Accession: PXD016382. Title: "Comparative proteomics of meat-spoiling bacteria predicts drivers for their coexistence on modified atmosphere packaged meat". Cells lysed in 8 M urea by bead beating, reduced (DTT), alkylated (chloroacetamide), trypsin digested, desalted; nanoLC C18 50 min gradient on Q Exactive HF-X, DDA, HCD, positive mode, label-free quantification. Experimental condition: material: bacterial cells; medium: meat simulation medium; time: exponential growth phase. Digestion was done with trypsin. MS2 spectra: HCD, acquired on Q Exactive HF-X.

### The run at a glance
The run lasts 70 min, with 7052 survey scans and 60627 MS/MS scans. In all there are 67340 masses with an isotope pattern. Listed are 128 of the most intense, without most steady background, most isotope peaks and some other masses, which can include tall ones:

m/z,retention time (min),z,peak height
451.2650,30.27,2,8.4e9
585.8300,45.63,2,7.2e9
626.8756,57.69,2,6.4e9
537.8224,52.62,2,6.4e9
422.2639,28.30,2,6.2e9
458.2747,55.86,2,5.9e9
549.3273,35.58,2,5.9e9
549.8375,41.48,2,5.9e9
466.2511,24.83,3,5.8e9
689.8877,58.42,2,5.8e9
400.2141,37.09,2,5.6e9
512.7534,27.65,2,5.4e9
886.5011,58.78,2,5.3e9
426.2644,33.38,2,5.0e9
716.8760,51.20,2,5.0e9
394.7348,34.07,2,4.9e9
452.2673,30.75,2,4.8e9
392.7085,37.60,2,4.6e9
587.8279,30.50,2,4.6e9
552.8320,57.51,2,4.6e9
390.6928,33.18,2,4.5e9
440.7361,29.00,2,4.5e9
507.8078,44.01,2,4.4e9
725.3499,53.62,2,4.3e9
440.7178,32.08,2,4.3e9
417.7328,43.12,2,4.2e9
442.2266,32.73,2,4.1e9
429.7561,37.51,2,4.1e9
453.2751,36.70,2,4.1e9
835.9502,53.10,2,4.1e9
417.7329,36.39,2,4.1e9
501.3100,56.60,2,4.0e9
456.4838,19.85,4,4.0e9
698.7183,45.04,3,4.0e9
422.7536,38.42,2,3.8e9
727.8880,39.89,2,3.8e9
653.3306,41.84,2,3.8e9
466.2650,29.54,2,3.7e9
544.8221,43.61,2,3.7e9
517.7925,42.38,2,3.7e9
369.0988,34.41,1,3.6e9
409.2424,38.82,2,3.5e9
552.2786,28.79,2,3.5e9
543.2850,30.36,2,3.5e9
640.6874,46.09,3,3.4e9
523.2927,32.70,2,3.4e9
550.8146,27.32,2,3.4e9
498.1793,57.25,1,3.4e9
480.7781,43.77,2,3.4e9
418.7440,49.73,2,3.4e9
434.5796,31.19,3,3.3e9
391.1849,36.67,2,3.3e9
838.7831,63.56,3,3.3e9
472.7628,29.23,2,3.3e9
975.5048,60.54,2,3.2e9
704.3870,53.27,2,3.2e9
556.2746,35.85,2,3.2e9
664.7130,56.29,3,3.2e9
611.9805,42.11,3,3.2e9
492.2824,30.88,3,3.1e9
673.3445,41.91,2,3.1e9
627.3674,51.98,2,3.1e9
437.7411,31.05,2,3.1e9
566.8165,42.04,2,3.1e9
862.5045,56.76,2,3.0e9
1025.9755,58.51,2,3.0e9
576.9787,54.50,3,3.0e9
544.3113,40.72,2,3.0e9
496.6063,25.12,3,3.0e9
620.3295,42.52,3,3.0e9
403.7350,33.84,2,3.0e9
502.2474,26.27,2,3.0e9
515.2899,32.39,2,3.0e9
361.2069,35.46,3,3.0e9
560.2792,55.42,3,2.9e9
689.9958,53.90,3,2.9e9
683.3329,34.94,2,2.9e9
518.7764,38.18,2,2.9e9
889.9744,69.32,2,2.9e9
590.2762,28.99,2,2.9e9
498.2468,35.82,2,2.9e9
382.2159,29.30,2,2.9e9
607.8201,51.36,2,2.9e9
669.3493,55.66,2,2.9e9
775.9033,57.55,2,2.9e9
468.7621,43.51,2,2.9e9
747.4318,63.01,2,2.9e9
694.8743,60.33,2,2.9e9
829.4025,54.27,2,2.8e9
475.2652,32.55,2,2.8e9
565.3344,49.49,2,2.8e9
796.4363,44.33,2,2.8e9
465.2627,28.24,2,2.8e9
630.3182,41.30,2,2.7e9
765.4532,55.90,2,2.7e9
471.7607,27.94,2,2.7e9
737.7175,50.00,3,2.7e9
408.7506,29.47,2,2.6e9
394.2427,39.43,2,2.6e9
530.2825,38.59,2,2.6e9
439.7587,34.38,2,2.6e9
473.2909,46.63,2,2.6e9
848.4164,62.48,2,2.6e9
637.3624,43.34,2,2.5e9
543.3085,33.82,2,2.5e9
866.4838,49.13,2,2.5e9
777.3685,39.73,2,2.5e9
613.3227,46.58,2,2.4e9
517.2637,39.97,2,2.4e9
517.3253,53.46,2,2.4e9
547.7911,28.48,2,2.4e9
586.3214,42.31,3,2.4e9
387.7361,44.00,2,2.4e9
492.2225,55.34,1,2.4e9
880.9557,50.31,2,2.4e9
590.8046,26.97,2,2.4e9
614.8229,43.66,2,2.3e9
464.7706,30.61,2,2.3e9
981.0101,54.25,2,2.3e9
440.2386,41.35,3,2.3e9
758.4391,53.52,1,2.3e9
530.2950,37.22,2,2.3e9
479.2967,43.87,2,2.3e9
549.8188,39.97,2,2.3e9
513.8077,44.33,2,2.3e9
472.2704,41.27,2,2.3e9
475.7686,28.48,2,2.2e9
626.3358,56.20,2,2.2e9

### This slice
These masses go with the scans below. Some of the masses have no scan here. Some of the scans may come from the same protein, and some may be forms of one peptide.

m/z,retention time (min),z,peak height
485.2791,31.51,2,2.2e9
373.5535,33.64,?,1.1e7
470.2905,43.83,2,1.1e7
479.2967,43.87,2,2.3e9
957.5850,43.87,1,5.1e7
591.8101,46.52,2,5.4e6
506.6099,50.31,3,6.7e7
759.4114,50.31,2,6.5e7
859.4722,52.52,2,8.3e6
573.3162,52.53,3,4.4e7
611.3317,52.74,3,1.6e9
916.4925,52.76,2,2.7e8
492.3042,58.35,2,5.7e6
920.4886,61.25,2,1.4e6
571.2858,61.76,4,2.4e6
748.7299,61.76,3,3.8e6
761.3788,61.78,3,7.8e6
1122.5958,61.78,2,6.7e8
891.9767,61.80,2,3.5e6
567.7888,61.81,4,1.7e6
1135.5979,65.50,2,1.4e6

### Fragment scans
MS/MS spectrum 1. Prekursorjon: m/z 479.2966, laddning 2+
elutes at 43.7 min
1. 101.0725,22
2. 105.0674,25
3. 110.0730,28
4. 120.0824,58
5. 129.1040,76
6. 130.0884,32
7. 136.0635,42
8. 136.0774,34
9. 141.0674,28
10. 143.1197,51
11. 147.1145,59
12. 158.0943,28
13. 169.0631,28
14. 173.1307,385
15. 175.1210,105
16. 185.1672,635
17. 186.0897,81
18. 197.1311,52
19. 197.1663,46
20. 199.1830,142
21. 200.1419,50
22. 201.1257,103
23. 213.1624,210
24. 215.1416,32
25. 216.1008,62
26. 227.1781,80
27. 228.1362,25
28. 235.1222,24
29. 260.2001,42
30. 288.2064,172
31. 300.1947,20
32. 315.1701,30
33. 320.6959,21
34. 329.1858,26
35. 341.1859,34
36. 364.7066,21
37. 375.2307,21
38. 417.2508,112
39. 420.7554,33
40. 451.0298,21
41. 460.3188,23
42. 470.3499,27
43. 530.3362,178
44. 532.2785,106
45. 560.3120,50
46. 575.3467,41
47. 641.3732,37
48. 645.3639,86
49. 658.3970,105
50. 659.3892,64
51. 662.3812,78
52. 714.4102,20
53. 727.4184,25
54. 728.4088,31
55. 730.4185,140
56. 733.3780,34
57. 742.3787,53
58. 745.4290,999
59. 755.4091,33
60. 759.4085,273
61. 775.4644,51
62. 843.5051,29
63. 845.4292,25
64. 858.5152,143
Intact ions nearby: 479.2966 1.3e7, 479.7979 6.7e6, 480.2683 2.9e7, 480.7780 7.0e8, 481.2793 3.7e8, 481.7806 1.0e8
Assignments: 101.0725 = Imm-Q, 158.0943 = y1-NH3, 173.1307 = internal-LS-CO, 175.1210 = y1, 185.1672 = a2, 201.1257 = internal-LS, 213.1624 = b2, 216.1008 = internal-SQ, 288.2064 = y2, 300.1947 = b3, 320.6959 = y5-H2O++, 329.1858 = internal-LSQ, 364.7066 = y6-NH3++, 417.2508 = y3, 420.7554 = y7-H2O++, 530.3362 = y4, 641.3732 = y5-NH3, 658.3970 = y5, 727.4184 = y6-H2O, 728.4088 = y6-NH3, 745.4290 = y6, 858.5152 = y7
Likeliest peptide: VLSQLELR
Certainty: 99%
Source protein: Aldehyde-alcohol dehydrogenase (adhE, A0ABS7V234)
Probably mixed in: ILAVGQLDK, 2+, precursor 478.80. Ions: 147.1145 = y1, 227.1781 = b2, 375.2307 = y3, 560.3120 = y5, 730.4185 = y7, 843.5051 = y8

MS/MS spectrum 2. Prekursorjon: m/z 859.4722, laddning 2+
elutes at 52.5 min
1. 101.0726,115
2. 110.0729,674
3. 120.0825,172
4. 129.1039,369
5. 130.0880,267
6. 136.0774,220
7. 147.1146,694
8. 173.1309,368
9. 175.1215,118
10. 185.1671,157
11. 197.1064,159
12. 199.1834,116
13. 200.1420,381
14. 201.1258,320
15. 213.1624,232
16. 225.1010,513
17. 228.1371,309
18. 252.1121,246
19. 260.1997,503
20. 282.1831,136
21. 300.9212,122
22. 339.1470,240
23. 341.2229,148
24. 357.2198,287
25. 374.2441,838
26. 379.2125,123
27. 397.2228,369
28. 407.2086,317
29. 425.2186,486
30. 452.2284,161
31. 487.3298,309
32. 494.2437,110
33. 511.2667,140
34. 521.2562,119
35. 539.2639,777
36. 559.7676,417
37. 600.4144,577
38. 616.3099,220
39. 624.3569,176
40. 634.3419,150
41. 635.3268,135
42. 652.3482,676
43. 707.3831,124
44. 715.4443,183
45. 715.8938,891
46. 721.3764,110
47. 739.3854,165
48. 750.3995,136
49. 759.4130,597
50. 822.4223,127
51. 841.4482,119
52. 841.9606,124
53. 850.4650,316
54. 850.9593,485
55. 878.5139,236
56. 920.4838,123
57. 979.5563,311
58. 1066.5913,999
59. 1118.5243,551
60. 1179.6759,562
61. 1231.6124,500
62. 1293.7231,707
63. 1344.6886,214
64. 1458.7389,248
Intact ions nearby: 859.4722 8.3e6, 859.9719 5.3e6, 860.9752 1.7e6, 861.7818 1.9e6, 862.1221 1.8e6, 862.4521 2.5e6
Assignments: 110.0729 = Imm-H, 129.1039 = y1-H2O, 130.0880 = y1-NH3, 136.0774 = Imm-Y, 147.1146 = y1, 173.1309 = a2, 197.1064 = internal-SH-CO, 200.1420 = internal-NL-CO, 201.1258 = b2, 225.1010 = internal-SH, 228.1371 = internal-NL, 252.1121 = internal-HN, 260.1997 = y2, 339.1470 = internal-SHN, 341.2229 = internal-LLN, 357.2198 = y3-NH3, 374.2441 = y3, 397.2228 = a4, 407.2086 = b4-H2O, 425.2186 = b4, 452.2284 = internal-LSHN, 487.3298 = y4, 511.2667 = a5, 521.2562 = b5-H2O, 539.2639 = b5, 559.7676 = b10++, 600.4144 = y5, 616.3099 = b11++, 624.3569 = a6, 634.3419 = b6-H2O, 635.3268 = b6-NH3, 652.3482 = b6, 707.3831 = y12-NH3++, 715.4443 = y6, 715.8938 = y12++, 721.3764 = b7-H2O, 739.3854 = b7, 750.3995 = y13-H2O++, 759.4130 = y13++, 822.4223 = b8-H2O, 850.4650 = p-H2O++, 850.9593 = p-NH3++, 878.5139 = y7, 979.5563 = y8, 1066.5913 = y9, 1118.5243 = b10, 1179.6759 = y10, 1231.6124 = b11, 1293.7231 = y11, 1344.6886 = b12, 1458.7389 = b13
Likeliest peptide: SLSHNLSTYDLLNIK
Certainty: 99%
Source protein: Aldehyde-alcohol dehydrogenase (adhE, A0ABS7V234)

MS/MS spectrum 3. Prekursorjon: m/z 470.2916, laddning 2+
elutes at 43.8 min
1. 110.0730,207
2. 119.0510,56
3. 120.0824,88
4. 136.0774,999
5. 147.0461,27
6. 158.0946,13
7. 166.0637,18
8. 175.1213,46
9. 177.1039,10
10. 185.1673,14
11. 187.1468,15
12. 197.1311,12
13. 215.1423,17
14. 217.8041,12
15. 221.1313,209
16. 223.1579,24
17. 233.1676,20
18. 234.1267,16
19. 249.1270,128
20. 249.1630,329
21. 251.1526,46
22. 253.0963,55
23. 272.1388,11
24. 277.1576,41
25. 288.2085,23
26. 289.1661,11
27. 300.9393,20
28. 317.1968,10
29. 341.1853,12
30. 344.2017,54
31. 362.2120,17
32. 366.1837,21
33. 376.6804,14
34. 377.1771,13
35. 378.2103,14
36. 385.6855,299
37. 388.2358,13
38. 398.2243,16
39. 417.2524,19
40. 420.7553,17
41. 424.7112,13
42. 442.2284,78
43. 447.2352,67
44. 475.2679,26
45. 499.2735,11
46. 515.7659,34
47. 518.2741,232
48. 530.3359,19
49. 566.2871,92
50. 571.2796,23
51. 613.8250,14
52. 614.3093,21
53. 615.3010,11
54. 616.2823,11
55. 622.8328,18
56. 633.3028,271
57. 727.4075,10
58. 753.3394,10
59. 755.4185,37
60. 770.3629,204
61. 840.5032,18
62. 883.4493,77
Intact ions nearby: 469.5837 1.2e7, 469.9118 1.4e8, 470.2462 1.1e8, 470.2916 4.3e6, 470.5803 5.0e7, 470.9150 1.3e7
Assignments: 158.0946 = y1-NH3, 175.1213 = y1, 185.1673 = a2, 288.2085 = y2, 417.2524 = y3, 420.7553 = y7++, 530.3359 = y4, 840.5032 = y7
Likeliest peptide: VLS[-18.0106]QLELR
Certainty: 40%
Other candidates: another sequence or form, probability 60%
Source protein: Aldehyde-alcohol dehydrogenase (adhE, A0ABS7V234), if the peptide is right

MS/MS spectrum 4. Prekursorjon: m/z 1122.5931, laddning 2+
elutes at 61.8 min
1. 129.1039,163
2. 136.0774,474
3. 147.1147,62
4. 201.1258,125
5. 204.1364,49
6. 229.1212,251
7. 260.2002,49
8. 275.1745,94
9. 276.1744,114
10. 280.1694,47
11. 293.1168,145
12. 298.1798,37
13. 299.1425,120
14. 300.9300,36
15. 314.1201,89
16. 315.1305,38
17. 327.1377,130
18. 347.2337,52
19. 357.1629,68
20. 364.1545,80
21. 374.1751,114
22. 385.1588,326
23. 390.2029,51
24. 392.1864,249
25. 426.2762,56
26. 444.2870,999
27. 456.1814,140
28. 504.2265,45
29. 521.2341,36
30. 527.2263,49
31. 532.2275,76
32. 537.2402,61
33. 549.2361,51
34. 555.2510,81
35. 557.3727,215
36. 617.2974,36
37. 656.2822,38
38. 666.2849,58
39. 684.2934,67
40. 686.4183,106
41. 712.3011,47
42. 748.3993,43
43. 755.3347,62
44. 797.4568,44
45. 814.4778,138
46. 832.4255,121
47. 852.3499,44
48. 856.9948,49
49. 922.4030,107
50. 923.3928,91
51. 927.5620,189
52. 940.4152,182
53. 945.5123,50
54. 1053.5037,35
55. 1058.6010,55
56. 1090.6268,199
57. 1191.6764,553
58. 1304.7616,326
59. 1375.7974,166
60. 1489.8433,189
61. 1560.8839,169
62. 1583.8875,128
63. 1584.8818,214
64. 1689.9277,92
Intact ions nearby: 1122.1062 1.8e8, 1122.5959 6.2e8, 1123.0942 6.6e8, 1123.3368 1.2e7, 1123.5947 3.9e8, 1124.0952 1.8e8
Assignments: 129.1039 = y1-H2O, 136.0774 = Imm-Y, 147.1147 = y1, 201.1258 = a2, 229.1212 = b2, 260.2002 = y2, 280.1694 = internal-LPS-H2O, 293.1168 = internal-YE, 298.1798 = internal-LPS, 299.1425 = internal-YY-CO, 327.1377 = internal-YY, 347.2337 = y3, 364.1545 = internal-YEA, 374.1751 = b3-H2O, 392.1864 = b3, 426.2762 = y4-H2O, 444.2870 = y4, 456.1814 = internal-YYE, 537.2402 = b4-H2O, 555.2510 = b4, 557.3727 = y5, 666.2849 = b5-H2O, 684.2934 = b5, 686.4183 = y6, 755.3347 = b6, 797.4568 = y7-NH3, 814.4778 = y7, 852.3499 = b7-NH3, 922.4030 = b8-H2O, 923.3928 = b8-NH3, 927.5620 = y8, 940.4152 = b8, 1053.5037 = b9, 1090.6268 = y9, 1191.6764 = y10, 1304.7616 = y11, 1375.7974 = y12, 1489.8433 = y13, 1560.8839 = y14, 1689.9277 = y15
Likeliest peptide: EVYYEANAITYLQELPSIK
Certainty: 99%
Source protein: Aldehyde-alcohol dehydrogenase (adhE, A0ABS7V234)

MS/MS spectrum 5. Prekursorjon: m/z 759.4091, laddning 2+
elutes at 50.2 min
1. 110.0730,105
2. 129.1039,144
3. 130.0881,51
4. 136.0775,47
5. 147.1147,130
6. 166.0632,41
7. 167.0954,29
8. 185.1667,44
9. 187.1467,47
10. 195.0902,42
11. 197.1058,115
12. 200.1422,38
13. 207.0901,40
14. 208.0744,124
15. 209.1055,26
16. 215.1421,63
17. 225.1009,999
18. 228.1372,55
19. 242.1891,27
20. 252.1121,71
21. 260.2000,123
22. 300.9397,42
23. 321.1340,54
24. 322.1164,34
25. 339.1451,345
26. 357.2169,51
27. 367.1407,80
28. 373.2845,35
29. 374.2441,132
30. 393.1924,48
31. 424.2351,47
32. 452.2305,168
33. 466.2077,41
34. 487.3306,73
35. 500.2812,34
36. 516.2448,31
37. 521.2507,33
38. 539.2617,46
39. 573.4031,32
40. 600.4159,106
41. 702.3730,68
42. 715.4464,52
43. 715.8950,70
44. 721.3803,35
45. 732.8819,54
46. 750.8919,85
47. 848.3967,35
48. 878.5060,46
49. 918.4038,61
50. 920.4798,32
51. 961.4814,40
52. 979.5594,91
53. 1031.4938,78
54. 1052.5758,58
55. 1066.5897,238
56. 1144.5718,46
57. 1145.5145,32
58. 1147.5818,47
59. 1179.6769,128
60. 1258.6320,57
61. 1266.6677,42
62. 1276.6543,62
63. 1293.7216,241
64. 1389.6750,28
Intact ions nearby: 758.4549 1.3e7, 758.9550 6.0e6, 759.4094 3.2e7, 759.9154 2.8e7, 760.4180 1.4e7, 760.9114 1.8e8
Relative to scan 2, the neutral mass is about 200.13 Da lighter. The peaks in common include scan 2's y5, y6, y7, y8, y9, y10, y11 and y12++. Shifted by that mass: scan 2's b5 to 339.1451 (b3 here), b6 to 452.2305 (b4 here), b7 to 539.2617 (b5 here), b10 to 918.4038 (b8 here), b11 to 1031.4938 (b9 here).
Assignments: 110.0730 = Imm-H, 129.1039 = y1-H2O, 130.0881 = y1-NH3, 136.0775 = Imm-Y, 147.1147 = y1, 197.1058 = a2, 200.1422 = internal-NL-CO, 207.0901 = b2-H2O, 225.1009 = b2, 228.1372 = internal-NL, 242.1891 = y2-H2O, 252.1121 = internal-HN, 260.2000 = y2, 321.1340 = b3-H2O, 322.1164 = b3-NH3, 339.1451 = b3, 357.2169 = y3-NH3, 374.2441 = y3, 424.2351 = a4, 452.2305 = b4, 487.3306 = y4, 516.2448 = b9++, 521.2507 = b5-H2O, 539.2617 = b5, 600.4159 = y5, 715.4464 = y6, 715.8950 = y12++, 750.8919 = p-NH3++, 878.5060 = y7, 918.4038 = b8, 979.5594 = y8, 1031.4938 = b9, 1066.5897 = y9, 1144.5718 = b10, 1179.6769 = y10, 1258.6320 = b11, 1293.7216 = y11
Likeliest peptide: SHNLSTYDLLNIK
Certainty: 99%
Source protein: Aldehyde-alcohol dehydrogenase (adhE, A0ABS7V234)

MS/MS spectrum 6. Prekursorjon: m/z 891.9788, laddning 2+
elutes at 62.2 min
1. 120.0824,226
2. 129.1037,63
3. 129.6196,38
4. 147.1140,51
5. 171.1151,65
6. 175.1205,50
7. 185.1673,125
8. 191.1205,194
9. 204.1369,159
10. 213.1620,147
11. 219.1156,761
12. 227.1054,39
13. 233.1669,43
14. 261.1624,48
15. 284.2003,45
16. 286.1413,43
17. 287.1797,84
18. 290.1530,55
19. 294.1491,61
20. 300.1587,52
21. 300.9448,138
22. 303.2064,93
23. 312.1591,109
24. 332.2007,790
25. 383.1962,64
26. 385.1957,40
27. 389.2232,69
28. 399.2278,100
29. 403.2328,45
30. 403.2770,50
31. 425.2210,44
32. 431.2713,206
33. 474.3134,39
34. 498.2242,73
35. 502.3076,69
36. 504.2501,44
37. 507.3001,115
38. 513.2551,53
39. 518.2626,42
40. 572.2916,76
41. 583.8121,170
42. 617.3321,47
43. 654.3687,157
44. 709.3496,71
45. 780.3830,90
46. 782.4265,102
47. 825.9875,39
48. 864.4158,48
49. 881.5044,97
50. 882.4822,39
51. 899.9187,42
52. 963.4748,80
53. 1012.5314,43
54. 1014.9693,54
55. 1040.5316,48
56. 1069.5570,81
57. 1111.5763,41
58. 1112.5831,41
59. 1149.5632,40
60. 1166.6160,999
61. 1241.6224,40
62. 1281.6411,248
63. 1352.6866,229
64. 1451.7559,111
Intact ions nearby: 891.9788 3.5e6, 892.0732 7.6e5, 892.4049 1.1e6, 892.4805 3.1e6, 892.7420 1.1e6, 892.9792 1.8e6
Assignments: 120.0824 = Imm-F, 129.1037 = y1-H2O, 147.1140 = y1, 171.1151 = internal-VA, 185.1673 = internal-IV-CO, 191.1205 = a2, 204.1369 = y2, 213.1620 = internal-IV, 219.1156 = b2, 233.1669 = internal-FI-CO, 261.1624 = internal-FI, 284.2003 = internal-IVA, 286.1413 = internal-VAD, 303.2064 = y3, 332.2007 = b3, 383.1962 = internal-VADP, 385.1957 = internal-PGMV, 399.2278 = internal-IVAD, 403.2770 = a4, 431.2713 = b4, 474.3134 = a5, 502.3076 = b5, 507.3001 = y5, 513.2551 = internal-PGMVQ, 583.8121 = y11++, 617.3321 = b6, 654.3687 = y6, 782.4265 = y7, 881.5044 = y8, 1012.5314 = y9, 1069.5570 = y10, 1111.5763 = b11-H2O, 1112.5831 = b11-H2O M+1, 1166.6160 = y11, 1281.6411 = y12, 1352.6866 = y13, 1451.7559 = y14
Likeliest peptide: AFIVADPGMVQFGFVGK
Certainty: 99%
Source protein: Aldehyde-alcohol dehydrogenase (adhE, A0ABS7V234)

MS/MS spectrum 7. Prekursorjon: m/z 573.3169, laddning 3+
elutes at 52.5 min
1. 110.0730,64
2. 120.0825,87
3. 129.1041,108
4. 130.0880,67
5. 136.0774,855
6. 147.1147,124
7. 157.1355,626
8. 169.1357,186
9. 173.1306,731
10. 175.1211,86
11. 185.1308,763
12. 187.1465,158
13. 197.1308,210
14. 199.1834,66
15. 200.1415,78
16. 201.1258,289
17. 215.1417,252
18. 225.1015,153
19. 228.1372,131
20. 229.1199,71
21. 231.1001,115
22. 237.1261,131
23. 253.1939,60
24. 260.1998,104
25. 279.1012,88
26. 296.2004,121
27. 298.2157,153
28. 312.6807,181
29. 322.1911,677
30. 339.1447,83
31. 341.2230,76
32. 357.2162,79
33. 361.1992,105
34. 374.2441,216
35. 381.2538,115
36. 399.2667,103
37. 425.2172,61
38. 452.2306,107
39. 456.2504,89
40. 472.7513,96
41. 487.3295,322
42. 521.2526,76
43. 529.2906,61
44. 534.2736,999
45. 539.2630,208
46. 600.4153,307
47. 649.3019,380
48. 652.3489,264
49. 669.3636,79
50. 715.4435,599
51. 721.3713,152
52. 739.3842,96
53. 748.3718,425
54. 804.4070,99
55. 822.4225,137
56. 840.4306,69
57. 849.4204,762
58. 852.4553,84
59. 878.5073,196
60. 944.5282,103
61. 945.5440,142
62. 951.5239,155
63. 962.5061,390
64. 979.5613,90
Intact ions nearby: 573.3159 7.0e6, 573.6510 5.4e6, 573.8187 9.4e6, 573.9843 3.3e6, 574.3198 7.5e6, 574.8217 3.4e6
Same neutral mass as scan 2, at another charge and at about the same time. Shared peaks include scan 2's y1, y2, y3, y4, y5, y6, y7 and y8.
Assignments: 110.0730 = Imm-H, 129.1041 = y1-H2O, 130.0880 = y1-NH3, 136.0774 = Imm-Y, 147.1147 = y1, 173.1306 = a2, 201.1258 = b2, 260.1998 = y2, 339.1447 = internal-SHN, 341.2230 = internal-LLN, 357.2162 = y3-NH3, 374.2441 = y3, 425.2172 = b4, 452.2306 = internal-LSHN, 456.2504 = internal-DLLN, 487.3295 = y4, 521.2526 = b5-H2O, 539.2630 = b5, 600.4153 = y5, 652.3489 = b6, 715.4435 = y6, 721.3713 = b7-H2O, 739.3842 = b7, 822.4225 = b8-H2O, 840.4306 = b8, 878.5073 = y7, 979.5613 = y8
Likeliest peptide: SLSHNLSTYDLLNIK
Certainty: 99%
Source protein: Aldehyde-alcohol dehydrogenase (adhE, A0ABS7V234)

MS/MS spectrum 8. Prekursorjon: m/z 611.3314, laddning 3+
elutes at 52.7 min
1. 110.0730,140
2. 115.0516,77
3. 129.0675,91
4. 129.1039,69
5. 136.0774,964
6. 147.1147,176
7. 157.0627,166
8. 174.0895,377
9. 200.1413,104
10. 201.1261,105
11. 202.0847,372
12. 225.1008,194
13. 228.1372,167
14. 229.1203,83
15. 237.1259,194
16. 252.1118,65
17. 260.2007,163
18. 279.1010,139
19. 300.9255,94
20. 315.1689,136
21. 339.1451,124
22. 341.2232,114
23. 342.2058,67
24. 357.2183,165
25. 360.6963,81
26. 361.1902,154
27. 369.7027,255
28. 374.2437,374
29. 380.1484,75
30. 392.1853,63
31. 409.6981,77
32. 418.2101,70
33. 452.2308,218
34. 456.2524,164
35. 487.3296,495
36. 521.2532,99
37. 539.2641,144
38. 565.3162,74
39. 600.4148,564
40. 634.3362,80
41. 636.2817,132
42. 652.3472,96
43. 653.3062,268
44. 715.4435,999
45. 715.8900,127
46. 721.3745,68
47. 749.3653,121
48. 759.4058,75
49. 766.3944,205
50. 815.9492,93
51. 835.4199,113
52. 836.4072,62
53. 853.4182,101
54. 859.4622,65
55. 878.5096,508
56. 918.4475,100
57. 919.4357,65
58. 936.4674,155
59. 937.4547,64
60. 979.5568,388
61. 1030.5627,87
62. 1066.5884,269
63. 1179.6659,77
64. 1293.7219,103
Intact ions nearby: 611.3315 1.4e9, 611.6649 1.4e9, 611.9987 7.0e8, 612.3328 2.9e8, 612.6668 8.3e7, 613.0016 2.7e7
Compared with scan 2, the neutral mass is about 114.04 Da heavier. Recurring here: scan 2's y6, y7, y8, y9, y10, y11, y12++ and y13++. Moved by the same mass: that scan's b2 to 315.1689 (b3 here), b4 to 539.2641 (b5 here), b5 to 653.3062 (b6 here), b6 to 766.3944 (b7 here), b7 to 853.4182 (b8 here).
Assignments: 110.0730 = Imm-H, 129.1039 = y1-H2O, 136.0774 = Imm-Y, 147.1147 = y1, 174.0895 = a2, 200.1413 = internal-NL-CO, 201.1261 = internal-SL, 202.0847 = b2, 225.1008 = internal-SH, 228.1372 = internal-NL, 229.1203 = internal-DL, 252.1118 = internal-HN, 260.2007 = y2, 279.1010 = internal-YD, 315.1689 = b3, 339.1451 = internal-SHN, 341.2232 = internal-LLN, 342.2058 = internal-DLL, 357.2183 = y3-NH3, 374.2437 = y3, 380.1484 = internal-TYD, 392.1853 = internal-YDL, 418.2101 = b8-H2O++, 452.2308 = internal-LSHN, 456.2524 = internal-DLLN, 487.3296 = y4, 521.2532 = b5-H2O, 539.2641 = b5, 600.4148 = y5, 636.2817 = b6-NH3, 653.3062 = b6, 715.4435 = y6, 715.8900 = y12++, 749.3653 = b7-NH3, 759.4058 = y13++, 766.3944 = b7, 815.9492 = y14++, 835.4199 = b8-H2O, 836.4072 = b8-NH3, 853.4182 = b8, 859.4622 = y15++, 878.5096 = y7, 936.4674 = b9-H2O, 937.4547 = b9-NH3, 979.5568 = y8, 1066.5884 = y9, 1179.6659 = y10, 1293.7219 = y11
Likeliest peptide: NSLSHNLSTYDLLNIK
Certainty: 99%
Source protein: Aldehyde-alcohol dehydrogenase (adhE, A0ABS7V234)

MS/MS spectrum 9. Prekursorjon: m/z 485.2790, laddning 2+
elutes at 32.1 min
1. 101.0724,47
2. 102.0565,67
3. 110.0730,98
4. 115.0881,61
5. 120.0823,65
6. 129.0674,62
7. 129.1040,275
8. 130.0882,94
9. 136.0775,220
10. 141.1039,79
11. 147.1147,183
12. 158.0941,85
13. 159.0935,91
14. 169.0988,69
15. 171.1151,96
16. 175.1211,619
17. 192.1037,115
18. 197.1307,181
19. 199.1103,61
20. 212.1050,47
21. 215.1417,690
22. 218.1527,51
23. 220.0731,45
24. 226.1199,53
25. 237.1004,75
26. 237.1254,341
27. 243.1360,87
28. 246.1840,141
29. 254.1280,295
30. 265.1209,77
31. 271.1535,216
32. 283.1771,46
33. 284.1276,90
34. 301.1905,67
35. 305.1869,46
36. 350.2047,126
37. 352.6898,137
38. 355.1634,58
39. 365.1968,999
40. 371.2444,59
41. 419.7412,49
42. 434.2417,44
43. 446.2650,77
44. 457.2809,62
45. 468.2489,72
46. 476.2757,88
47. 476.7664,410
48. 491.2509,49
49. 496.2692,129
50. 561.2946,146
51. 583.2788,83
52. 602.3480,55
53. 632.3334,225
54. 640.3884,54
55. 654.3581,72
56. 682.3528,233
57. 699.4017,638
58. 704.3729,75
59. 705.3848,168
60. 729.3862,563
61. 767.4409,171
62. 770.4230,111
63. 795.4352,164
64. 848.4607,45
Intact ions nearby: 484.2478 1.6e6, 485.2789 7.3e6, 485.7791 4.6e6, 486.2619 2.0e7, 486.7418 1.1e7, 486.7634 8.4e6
Assignments: 101.0724 = Imm-Q, 158.0941 = y1-NH3, 159.0935 = Imm-W, 175.1211 = y1, 254.1280 = b2-NH3, 271.1535 = b2, 350.2047 = y5++, 419.7412 = y6-NH3++, 476.2757 = p-H2O++, 476.7664 = p-NH3++, 496.2692 = b4, 602.3480 = y4, 654.3581 = a5, 682.3528 = b5, 699.4017 = y5, 767.4409 = a6, 795.4352 = b6
Likeliest peptide: NRPQWIR
Certainty: 99%
Source protein: Aldehyde-alcohol dehydrogenase (adhE, A0ABS7V234)

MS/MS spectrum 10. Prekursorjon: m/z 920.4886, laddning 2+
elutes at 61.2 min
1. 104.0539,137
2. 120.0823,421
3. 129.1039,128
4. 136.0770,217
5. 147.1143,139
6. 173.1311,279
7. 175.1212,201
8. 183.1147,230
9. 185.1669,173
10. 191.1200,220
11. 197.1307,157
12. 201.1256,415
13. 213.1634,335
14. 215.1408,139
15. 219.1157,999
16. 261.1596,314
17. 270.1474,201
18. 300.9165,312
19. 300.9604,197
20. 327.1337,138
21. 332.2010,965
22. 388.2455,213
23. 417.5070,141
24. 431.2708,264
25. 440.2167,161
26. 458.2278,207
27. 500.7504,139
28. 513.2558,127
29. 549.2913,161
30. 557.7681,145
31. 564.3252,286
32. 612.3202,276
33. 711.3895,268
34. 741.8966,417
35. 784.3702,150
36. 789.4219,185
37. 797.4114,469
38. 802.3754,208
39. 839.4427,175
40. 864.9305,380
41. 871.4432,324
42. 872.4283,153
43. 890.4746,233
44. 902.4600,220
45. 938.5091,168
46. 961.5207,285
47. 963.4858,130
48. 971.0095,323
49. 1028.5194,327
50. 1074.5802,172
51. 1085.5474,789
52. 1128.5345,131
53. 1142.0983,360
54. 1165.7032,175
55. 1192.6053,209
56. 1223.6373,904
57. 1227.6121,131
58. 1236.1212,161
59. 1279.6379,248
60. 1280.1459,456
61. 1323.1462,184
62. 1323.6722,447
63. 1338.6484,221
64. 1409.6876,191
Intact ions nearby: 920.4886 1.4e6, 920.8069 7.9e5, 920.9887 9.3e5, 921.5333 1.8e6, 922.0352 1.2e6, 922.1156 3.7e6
Assignments: -
Likeliest peptide: none found

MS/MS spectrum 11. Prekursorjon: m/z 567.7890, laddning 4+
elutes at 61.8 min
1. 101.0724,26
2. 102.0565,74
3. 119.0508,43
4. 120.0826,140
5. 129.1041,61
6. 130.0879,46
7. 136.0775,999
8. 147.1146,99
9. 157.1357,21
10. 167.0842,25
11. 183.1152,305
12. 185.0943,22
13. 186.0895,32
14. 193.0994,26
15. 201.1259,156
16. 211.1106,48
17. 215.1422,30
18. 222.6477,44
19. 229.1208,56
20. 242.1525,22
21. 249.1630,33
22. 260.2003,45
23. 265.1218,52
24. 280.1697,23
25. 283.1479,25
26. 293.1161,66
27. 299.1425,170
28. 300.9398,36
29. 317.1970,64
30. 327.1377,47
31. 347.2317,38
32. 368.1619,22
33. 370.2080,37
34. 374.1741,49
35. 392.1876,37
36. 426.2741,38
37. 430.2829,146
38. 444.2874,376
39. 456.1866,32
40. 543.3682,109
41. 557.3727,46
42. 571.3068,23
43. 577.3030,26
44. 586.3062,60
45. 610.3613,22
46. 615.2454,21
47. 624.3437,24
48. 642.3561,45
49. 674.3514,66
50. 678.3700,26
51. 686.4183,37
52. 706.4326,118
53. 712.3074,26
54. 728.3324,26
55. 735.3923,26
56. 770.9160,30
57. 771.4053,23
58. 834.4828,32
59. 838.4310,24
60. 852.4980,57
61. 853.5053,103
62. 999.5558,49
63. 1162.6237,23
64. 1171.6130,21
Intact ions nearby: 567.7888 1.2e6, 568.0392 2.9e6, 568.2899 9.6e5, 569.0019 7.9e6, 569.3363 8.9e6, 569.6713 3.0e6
Assignments: 101.0724 = Imm-Q, 102.0565 = a1, 129.1041 = y1-H2O, 130.0879 = y1-NH3, 136.0775 = Imm-Y, 147.1146 = y1, 167.0842 = internal-PS-H2O, 185.0943 = internal-PS, 186.0895 = internal-AN, 201.1259 = a2, 211.1106 = b2-H2O, 215.1422 = internal-IT, 222.6477 = y4++, 229.1208 = b2, 242.1525 = internal-LQ, 260.2003 = y2, 265.1218 = internal-TY, 293.1161 = internal-YE, 299.1425 = internal-YY-CO, 327.1377 = internal-YY, 347.2317 = y3, 374.1741 = b3-H2O, 392.1876 = b3, 426.2741 = y4-H2O, 444.2874 = y4, 557.3727 = y5, 838.4310 = y7
Likeliest peptide: EVYYEANAITYLQELPSIK, carrying an aluminium ion in place of three protons (+23.958 Da) at an undetermined site
Certainty: 40%
Other candidates: another sequence or form, probability 60%
Source protein: Aldehyde-alcohol dehydrogenase (adhE, A0ABS7V234), if the peptide is right

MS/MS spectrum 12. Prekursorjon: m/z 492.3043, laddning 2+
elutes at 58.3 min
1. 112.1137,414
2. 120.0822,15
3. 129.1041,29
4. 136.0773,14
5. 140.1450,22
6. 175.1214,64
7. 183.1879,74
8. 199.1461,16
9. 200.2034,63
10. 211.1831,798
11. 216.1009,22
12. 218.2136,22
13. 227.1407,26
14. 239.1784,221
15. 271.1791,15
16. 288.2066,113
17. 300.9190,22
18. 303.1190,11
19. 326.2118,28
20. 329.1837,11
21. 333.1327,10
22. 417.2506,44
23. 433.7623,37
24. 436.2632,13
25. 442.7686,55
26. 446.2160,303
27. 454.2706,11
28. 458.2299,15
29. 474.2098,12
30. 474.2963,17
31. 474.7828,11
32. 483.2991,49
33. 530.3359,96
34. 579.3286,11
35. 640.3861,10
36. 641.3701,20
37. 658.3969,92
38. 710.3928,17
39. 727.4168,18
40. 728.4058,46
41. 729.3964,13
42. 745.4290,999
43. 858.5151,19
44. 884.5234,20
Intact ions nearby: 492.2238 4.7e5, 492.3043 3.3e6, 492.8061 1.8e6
Relative to scan 1, this peptide measures about 26.02 Da heavier. The peaks in common include scan 1's y1, y2, y3, y4, y5, y6 and y7. Shifted by that mass: scan 1's b2 to 239.1784, b3 to 326.2118.
Assignments: 175.1214 = y1, 211.1831 = a2, 216.1009 = internal-SQ, 239.1784 = b2, 271.1791 = y2-NH3, 288.2066 = y2, 326.2118 = b3, 329.1837 = internal-LSQ, 417.2506 = y3, 436.2632 = b4-H2O, 454.2706 = b4, 458.2299 = internal-SQLE, 483.2991 = p-H2O++, 530.3359 = y4, 640.3861 = y5-H2O, 641.3701 = y5-NH3, 658.3969 = y5, 727.4168 = y6-H2O, 728.4058 = y6-NH3, 745.4290 = y6, 858.5151 = y7
Likeliest peptide: [+26.0157]-VLSQLELR
Certainty: 80%
Other candidates: another sequence or form, probability 20%
Source protein: Aldehyde-alcohol dehydrogenase (adhE, A0ABS7V234), if the peptide is right

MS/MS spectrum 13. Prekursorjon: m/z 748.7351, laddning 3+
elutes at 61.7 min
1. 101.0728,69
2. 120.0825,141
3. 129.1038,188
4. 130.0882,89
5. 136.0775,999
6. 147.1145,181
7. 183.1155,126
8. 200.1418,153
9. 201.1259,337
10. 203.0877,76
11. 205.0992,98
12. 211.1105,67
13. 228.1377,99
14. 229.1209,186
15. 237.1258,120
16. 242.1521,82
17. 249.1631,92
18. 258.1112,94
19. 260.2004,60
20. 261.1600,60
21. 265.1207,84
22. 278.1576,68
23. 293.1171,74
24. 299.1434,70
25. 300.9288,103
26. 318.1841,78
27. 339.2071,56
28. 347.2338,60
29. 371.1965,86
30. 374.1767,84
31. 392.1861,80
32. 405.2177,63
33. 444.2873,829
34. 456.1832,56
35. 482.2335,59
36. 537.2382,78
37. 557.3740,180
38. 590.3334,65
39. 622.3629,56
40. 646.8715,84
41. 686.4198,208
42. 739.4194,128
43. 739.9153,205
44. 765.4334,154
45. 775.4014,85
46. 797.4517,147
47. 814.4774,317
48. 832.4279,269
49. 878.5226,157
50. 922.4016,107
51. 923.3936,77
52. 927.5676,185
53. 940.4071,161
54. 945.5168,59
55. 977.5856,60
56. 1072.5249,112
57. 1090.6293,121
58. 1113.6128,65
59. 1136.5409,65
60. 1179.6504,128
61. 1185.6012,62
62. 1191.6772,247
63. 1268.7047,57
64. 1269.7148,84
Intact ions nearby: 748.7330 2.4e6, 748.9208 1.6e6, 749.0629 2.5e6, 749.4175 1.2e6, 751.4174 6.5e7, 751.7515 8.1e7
Same neutral mass as scan 4, at another charge and at about the same time. The peaks in common include scan 4's y3, y4, y5, y6, y7, y8, y9 and y10.
Assignments: 101.0728 = Imm-Q, 129.1038 = y1-H2O, 130.0882 = y1-NH3, 136.0775 = Imm-Y, 147.1145 = y1, 201.1259 = a2, 211.1105 = b2-H2O, 229.1209 = b2, 237.1258 = internal-TY-CO, 242.1521 = internal-LQ, 258.1112 = internal-QE, 260.2004 = y2, 265.1207 = internal-TY, 293.1171 = internal-YE, 347.2338 = y3, 371.1965 = internal-LQE, 374.1767 = b3-H2O, 392.1861 = b3, 444.2873 = y4, 456.1832 = internal-YYE, 537.2382 = b4-H2O, 557.3740 = y5, 686.4198 = y6, 797.4517 = y7-NH3, 814.4774 = y7, 922.4016 = b8-H2O, 923.3936 = b8-NH3, 927.5676 = y8, 1090.6293 = y9, 1136.5409 = b10-H2O, 1191.6772 = y10
Likeliest peptide: EVYYEANAITYLQELPSIK
Certainty: 90%
Source protein: Aldehyde-alcohol dehydrogenase (adhE, A0ABS7V234)
Probably mixed in: GFLSDVIAEVYKR, 2+, precursor 748.92. Ions: 205.0992 = b2, 318.1841 = b3, 405.2177 = b4, 765.4334 = y6, 878.5226 = y7, 977.5856 = y8, 1179.6504 = y10

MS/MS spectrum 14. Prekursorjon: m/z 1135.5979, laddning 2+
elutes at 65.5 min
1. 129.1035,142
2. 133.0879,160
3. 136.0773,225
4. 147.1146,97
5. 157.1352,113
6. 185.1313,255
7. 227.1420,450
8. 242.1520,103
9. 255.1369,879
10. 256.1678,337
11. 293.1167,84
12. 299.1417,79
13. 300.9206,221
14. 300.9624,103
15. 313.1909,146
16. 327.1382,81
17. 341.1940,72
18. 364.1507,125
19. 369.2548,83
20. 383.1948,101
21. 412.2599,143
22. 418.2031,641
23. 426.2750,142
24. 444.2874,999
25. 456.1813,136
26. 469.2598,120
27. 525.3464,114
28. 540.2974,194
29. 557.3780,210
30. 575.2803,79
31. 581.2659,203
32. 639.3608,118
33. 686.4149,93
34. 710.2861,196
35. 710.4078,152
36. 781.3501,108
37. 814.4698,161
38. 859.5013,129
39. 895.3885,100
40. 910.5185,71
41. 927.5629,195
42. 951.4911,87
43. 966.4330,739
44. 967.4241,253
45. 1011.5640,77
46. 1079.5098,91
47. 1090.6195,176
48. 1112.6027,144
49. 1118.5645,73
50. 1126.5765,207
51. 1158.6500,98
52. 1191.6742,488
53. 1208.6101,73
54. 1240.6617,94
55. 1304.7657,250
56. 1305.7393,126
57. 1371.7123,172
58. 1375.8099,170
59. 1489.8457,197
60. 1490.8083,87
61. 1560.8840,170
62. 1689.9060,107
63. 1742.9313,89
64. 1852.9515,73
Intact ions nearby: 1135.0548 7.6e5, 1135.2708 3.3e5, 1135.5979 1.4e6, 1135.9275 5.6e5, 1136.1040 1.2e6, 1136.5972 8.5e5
Relative to scan 13, the neutral mass is about 26.00 Da heavier. Recurring here: that scan's y1, y4, y5, y6, y7, y8, y9 and y10.
Assignments: 129.1035 = y1-H2O, 136.0773 = Imm-Y, 147.1146 = y1, 157.1352 = internal-AI-CO, 185.1313 = internal-AI, 227.1420 = a2, 242.1520 = internal-LQ, 255.1369 = b2, 293.1167 = internal-YE, 299.1417 = internal-YY-CO, 327.1382 = internal-YY, 418.2031 = b3, 426.2750 = y4-H2O, 444.2874 = y4, 456.1813 = internal-YYE, 557.3780 = y5, 581.2659 = b4, 686.4149 = y6, 781.3501 = b6, 814.4698 = y7, 895.3885 = b7, 927.5629 = y8, 966.4330 = b8, 1079.5098 = b9, 1090.6195 = y9, 1126.5765 = p-H2O++, 1191.6742 = y10, 1304.7657 = y11, 1375.8099 = y12, 1489.8457 = y13, 1560.8840 = y14, 1689.9060 = y15
Likeliest peptide: [+26.0157]-EVYYEANAITYLQELPSIK
Certainty: 90%
Source protein: Aldehyde-alcohol dehydrogenase (adhE, A0ABS7V234)

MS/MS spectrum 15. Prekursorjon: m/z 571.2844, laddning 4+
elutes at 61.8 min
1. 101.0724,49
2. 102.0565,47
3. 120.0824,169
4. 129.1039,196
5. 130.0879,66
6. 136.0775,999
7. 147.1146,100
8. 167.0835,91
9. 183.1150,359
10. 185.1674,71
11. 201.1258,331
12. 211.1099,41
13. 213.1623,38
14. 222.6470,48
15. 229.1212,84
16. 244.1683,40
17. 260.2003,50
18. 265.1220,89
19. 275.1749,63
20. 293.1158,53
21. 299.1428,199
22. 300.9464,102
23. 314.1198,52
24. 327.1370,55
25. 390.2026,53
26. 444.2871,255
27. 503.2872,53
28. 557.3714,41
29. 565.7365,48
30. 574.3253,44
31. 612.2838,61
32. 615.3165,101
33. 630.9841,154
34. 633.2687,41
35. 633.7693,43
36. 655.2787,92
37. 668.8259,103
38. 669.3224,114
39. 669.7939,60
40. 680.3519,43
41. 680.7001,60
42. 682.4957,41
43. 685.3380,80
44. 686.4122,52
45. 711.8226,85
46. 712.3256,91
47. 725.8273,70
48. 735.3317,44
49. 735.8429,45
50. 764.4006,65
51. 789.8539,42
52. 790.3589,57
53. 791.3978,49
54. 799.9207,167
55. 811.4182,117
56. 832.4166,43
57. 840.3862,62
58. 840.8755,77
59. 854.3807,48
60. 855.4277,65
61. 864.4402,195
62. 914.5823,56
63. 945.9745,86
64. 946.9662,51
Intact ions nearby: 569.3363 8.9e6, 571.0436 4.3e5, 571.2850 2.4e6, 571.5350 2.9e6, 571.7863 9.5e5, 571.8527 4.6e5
Relative to scan 13, the neutral mass is about 37.93 Da heavier. Recurring here: that scan's b2, y1, y2, y4 and y5.
Assignments: 101.0724 = Imm-Q, 102.0565 = a1, 129.1039 = y1-H2O, 130.0879 = y1-NH3, 136.0775 = Imm-Y, 147.1146 = y1, 201.1258 = a2, 211.1099 = b2-H2O, 222.6470 = y4++, 229.1212 = b2, 260.2003 = y2, 265.1220 = internal-TY, 293.1158 = internal-YE, 299.1428 = internal-YY-CO, 327.1370 = internal-YY, 444.2871 = y4, 557.3714 = y5, 615.3165 = y10++, 764.4006 = y13++, 791.3978 = y14-NH3++, 799.9207 = y14++, 855.4277 = y15-H2O++, 864.4402 = y15++, 945.9745 = y16++
Likeliest peptide: EVYYEANAITYLQELPSIK and a calcium ion in place of two protons (+37.947 Da), position not fixed by the fragments
Certainty: 90%
Source protein: Aldehyde-alcohol dehydrogenase (adhE, A0ABS7V234)

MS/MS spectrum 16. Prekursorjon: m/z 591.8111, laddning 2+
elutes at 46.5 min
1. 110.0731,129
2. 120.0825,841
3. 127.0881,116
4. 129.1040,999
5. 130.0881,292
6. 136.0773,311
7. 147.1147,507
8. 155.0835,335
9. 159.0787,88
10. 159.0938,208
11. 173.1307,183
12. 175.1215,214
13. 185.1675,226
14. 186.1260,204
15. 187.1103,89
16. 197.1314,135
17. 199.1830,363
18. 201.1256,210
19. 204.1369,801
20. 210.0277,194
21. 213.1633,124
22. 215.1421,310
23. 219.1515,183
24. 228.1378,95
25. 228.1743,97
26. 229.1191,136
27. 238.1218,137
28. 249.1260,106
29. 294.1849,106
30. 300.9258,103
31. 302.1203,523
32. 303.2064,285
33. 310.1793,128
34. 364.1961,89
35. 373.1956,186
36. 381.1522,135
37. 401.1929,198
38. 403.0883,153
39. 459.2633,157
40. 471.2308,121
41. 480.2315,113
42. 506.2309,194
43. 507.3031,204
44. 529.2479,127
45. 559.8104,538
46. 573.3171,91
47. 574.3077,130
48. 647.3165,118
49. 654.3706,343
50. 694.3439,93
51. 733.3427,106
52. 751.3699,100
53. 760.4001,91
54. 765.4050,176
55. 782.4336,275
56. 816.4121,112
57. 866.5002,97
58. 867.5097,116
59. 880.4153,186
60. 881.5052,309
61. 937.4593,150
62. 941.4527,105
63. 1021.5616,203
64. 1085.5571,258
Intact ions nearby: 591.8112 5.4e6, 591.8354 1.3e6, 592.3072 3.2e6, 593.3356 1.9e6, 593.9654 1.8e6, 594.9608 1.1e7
Against scan 6, this peptide measures about 600.34 Da lighter. Recurring here: that scan's y1, y2, y3, y5, y6, y7 and y8.
Assignments: 120.0825 = Imm-F, 127.0881 = a2, 129.1040 = y1-H2O, 130.0881 = y1-NH3, 147.1147 = y1, 155.0835 = b2, 186.1260 = y2-H2O, 187.1103 = y2-NH3, 204.1369 = y2, 228.1378 = internal-VQ, 238.1218 = b3-CH4SO, 302.1203 = b3, 303.2064 = y3, 373.1956 = a4, 401.1929 = b4, 480.2315 = internal-QFGF, 507.3031 = y5, 529.2479 = b5, 559.8104 = p-CH4SO++, 654.3706 = y6, 733.3427 = b7, 765.4050 = y7-NH3, 782.4336 = y7, 816.4121 = b8-CH4SO, 880.4153 = b8, 881.5052 = y8, 1021.5616 = y10-CH4SO, 1085.5571 = y10
Likeliest peptide: PGM[+15.9949]VQFGFVGK
Certainty: 99%
Source protein: Aldehyde-alcohol dehydrogenase (adhE, A0ABS7V234)

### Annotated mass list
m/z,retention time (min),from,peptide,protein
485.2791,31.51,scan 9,NRPQWIR,adhE
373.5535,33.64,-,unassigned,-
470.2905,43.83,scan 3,VLS[-18.0106]QLELR (only a guess),"adhE, if the peptide is right"
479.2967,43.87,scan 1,VLSQLELR,adhE
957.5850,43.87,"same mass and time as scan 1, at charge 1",VLSQLELR,adhE
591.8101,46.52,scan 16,PGM[+15.9949]VQFGFVGK,adhE
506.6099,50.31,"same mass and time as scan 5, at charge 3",SHNLSTYDLLNIK,adhE
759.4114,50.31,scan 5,SHNLSTYDLLNIK,adhE
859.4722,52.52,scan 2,SLSHNLSTYDLLNIK,adhE
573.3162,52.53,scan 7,SLSHNLSTYDLLNIK,adhE
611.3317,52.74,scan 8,NSLSHNLSTYDLLNIK,adhE
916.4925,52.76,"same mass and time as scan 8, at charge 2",NSLSHNLSTYDLLNIK,adhE
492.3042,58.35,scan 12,[+26.0157]-VLSQLELR (uncertain),"adhE, if the peptide is right"
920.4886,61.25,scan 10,unassigned,-
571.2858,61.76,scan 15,EVYYEANAITYLQELPSIK + a calcium ion in place of two protons (+37.947 Da) (site open),adhE
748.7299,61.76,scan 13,EVYYEANAITYLQELPSIK,adhE
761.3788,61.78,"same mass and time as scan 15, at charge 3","EVYYEANAITYLQELPSIK plus a calcium ion in place of two protons (+37.947 Da), site not determined",adhE
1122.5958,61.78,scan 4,EVYYEANAITYLQELPSIK,adhE
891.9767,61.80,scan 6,AFIVADPGMVQFGFVGK,adhE
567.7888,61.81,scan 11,"EVYYEANAITYLQELPSIK plus an aluminium ion in place of three protons (+23.958 Da), site not determined (only a guess)","adhE, if the peptide is right"
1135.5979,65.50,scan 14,[+26.0157]-EVYYEANAITYLQELPSIK,adhE

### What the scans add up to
- Scans 1, 2, 4, 5, 6, 7, 8, 9, 13, 14, 15 and 16: 8 peptides of Aldehyde-alcohol dehydrogenase (adhE, A0ABS7V234). These scans cover residues 451-466, 473-479, 483-501 and 503-527 of its 900 residues. Scans 3, 11 and 12 may belong here too.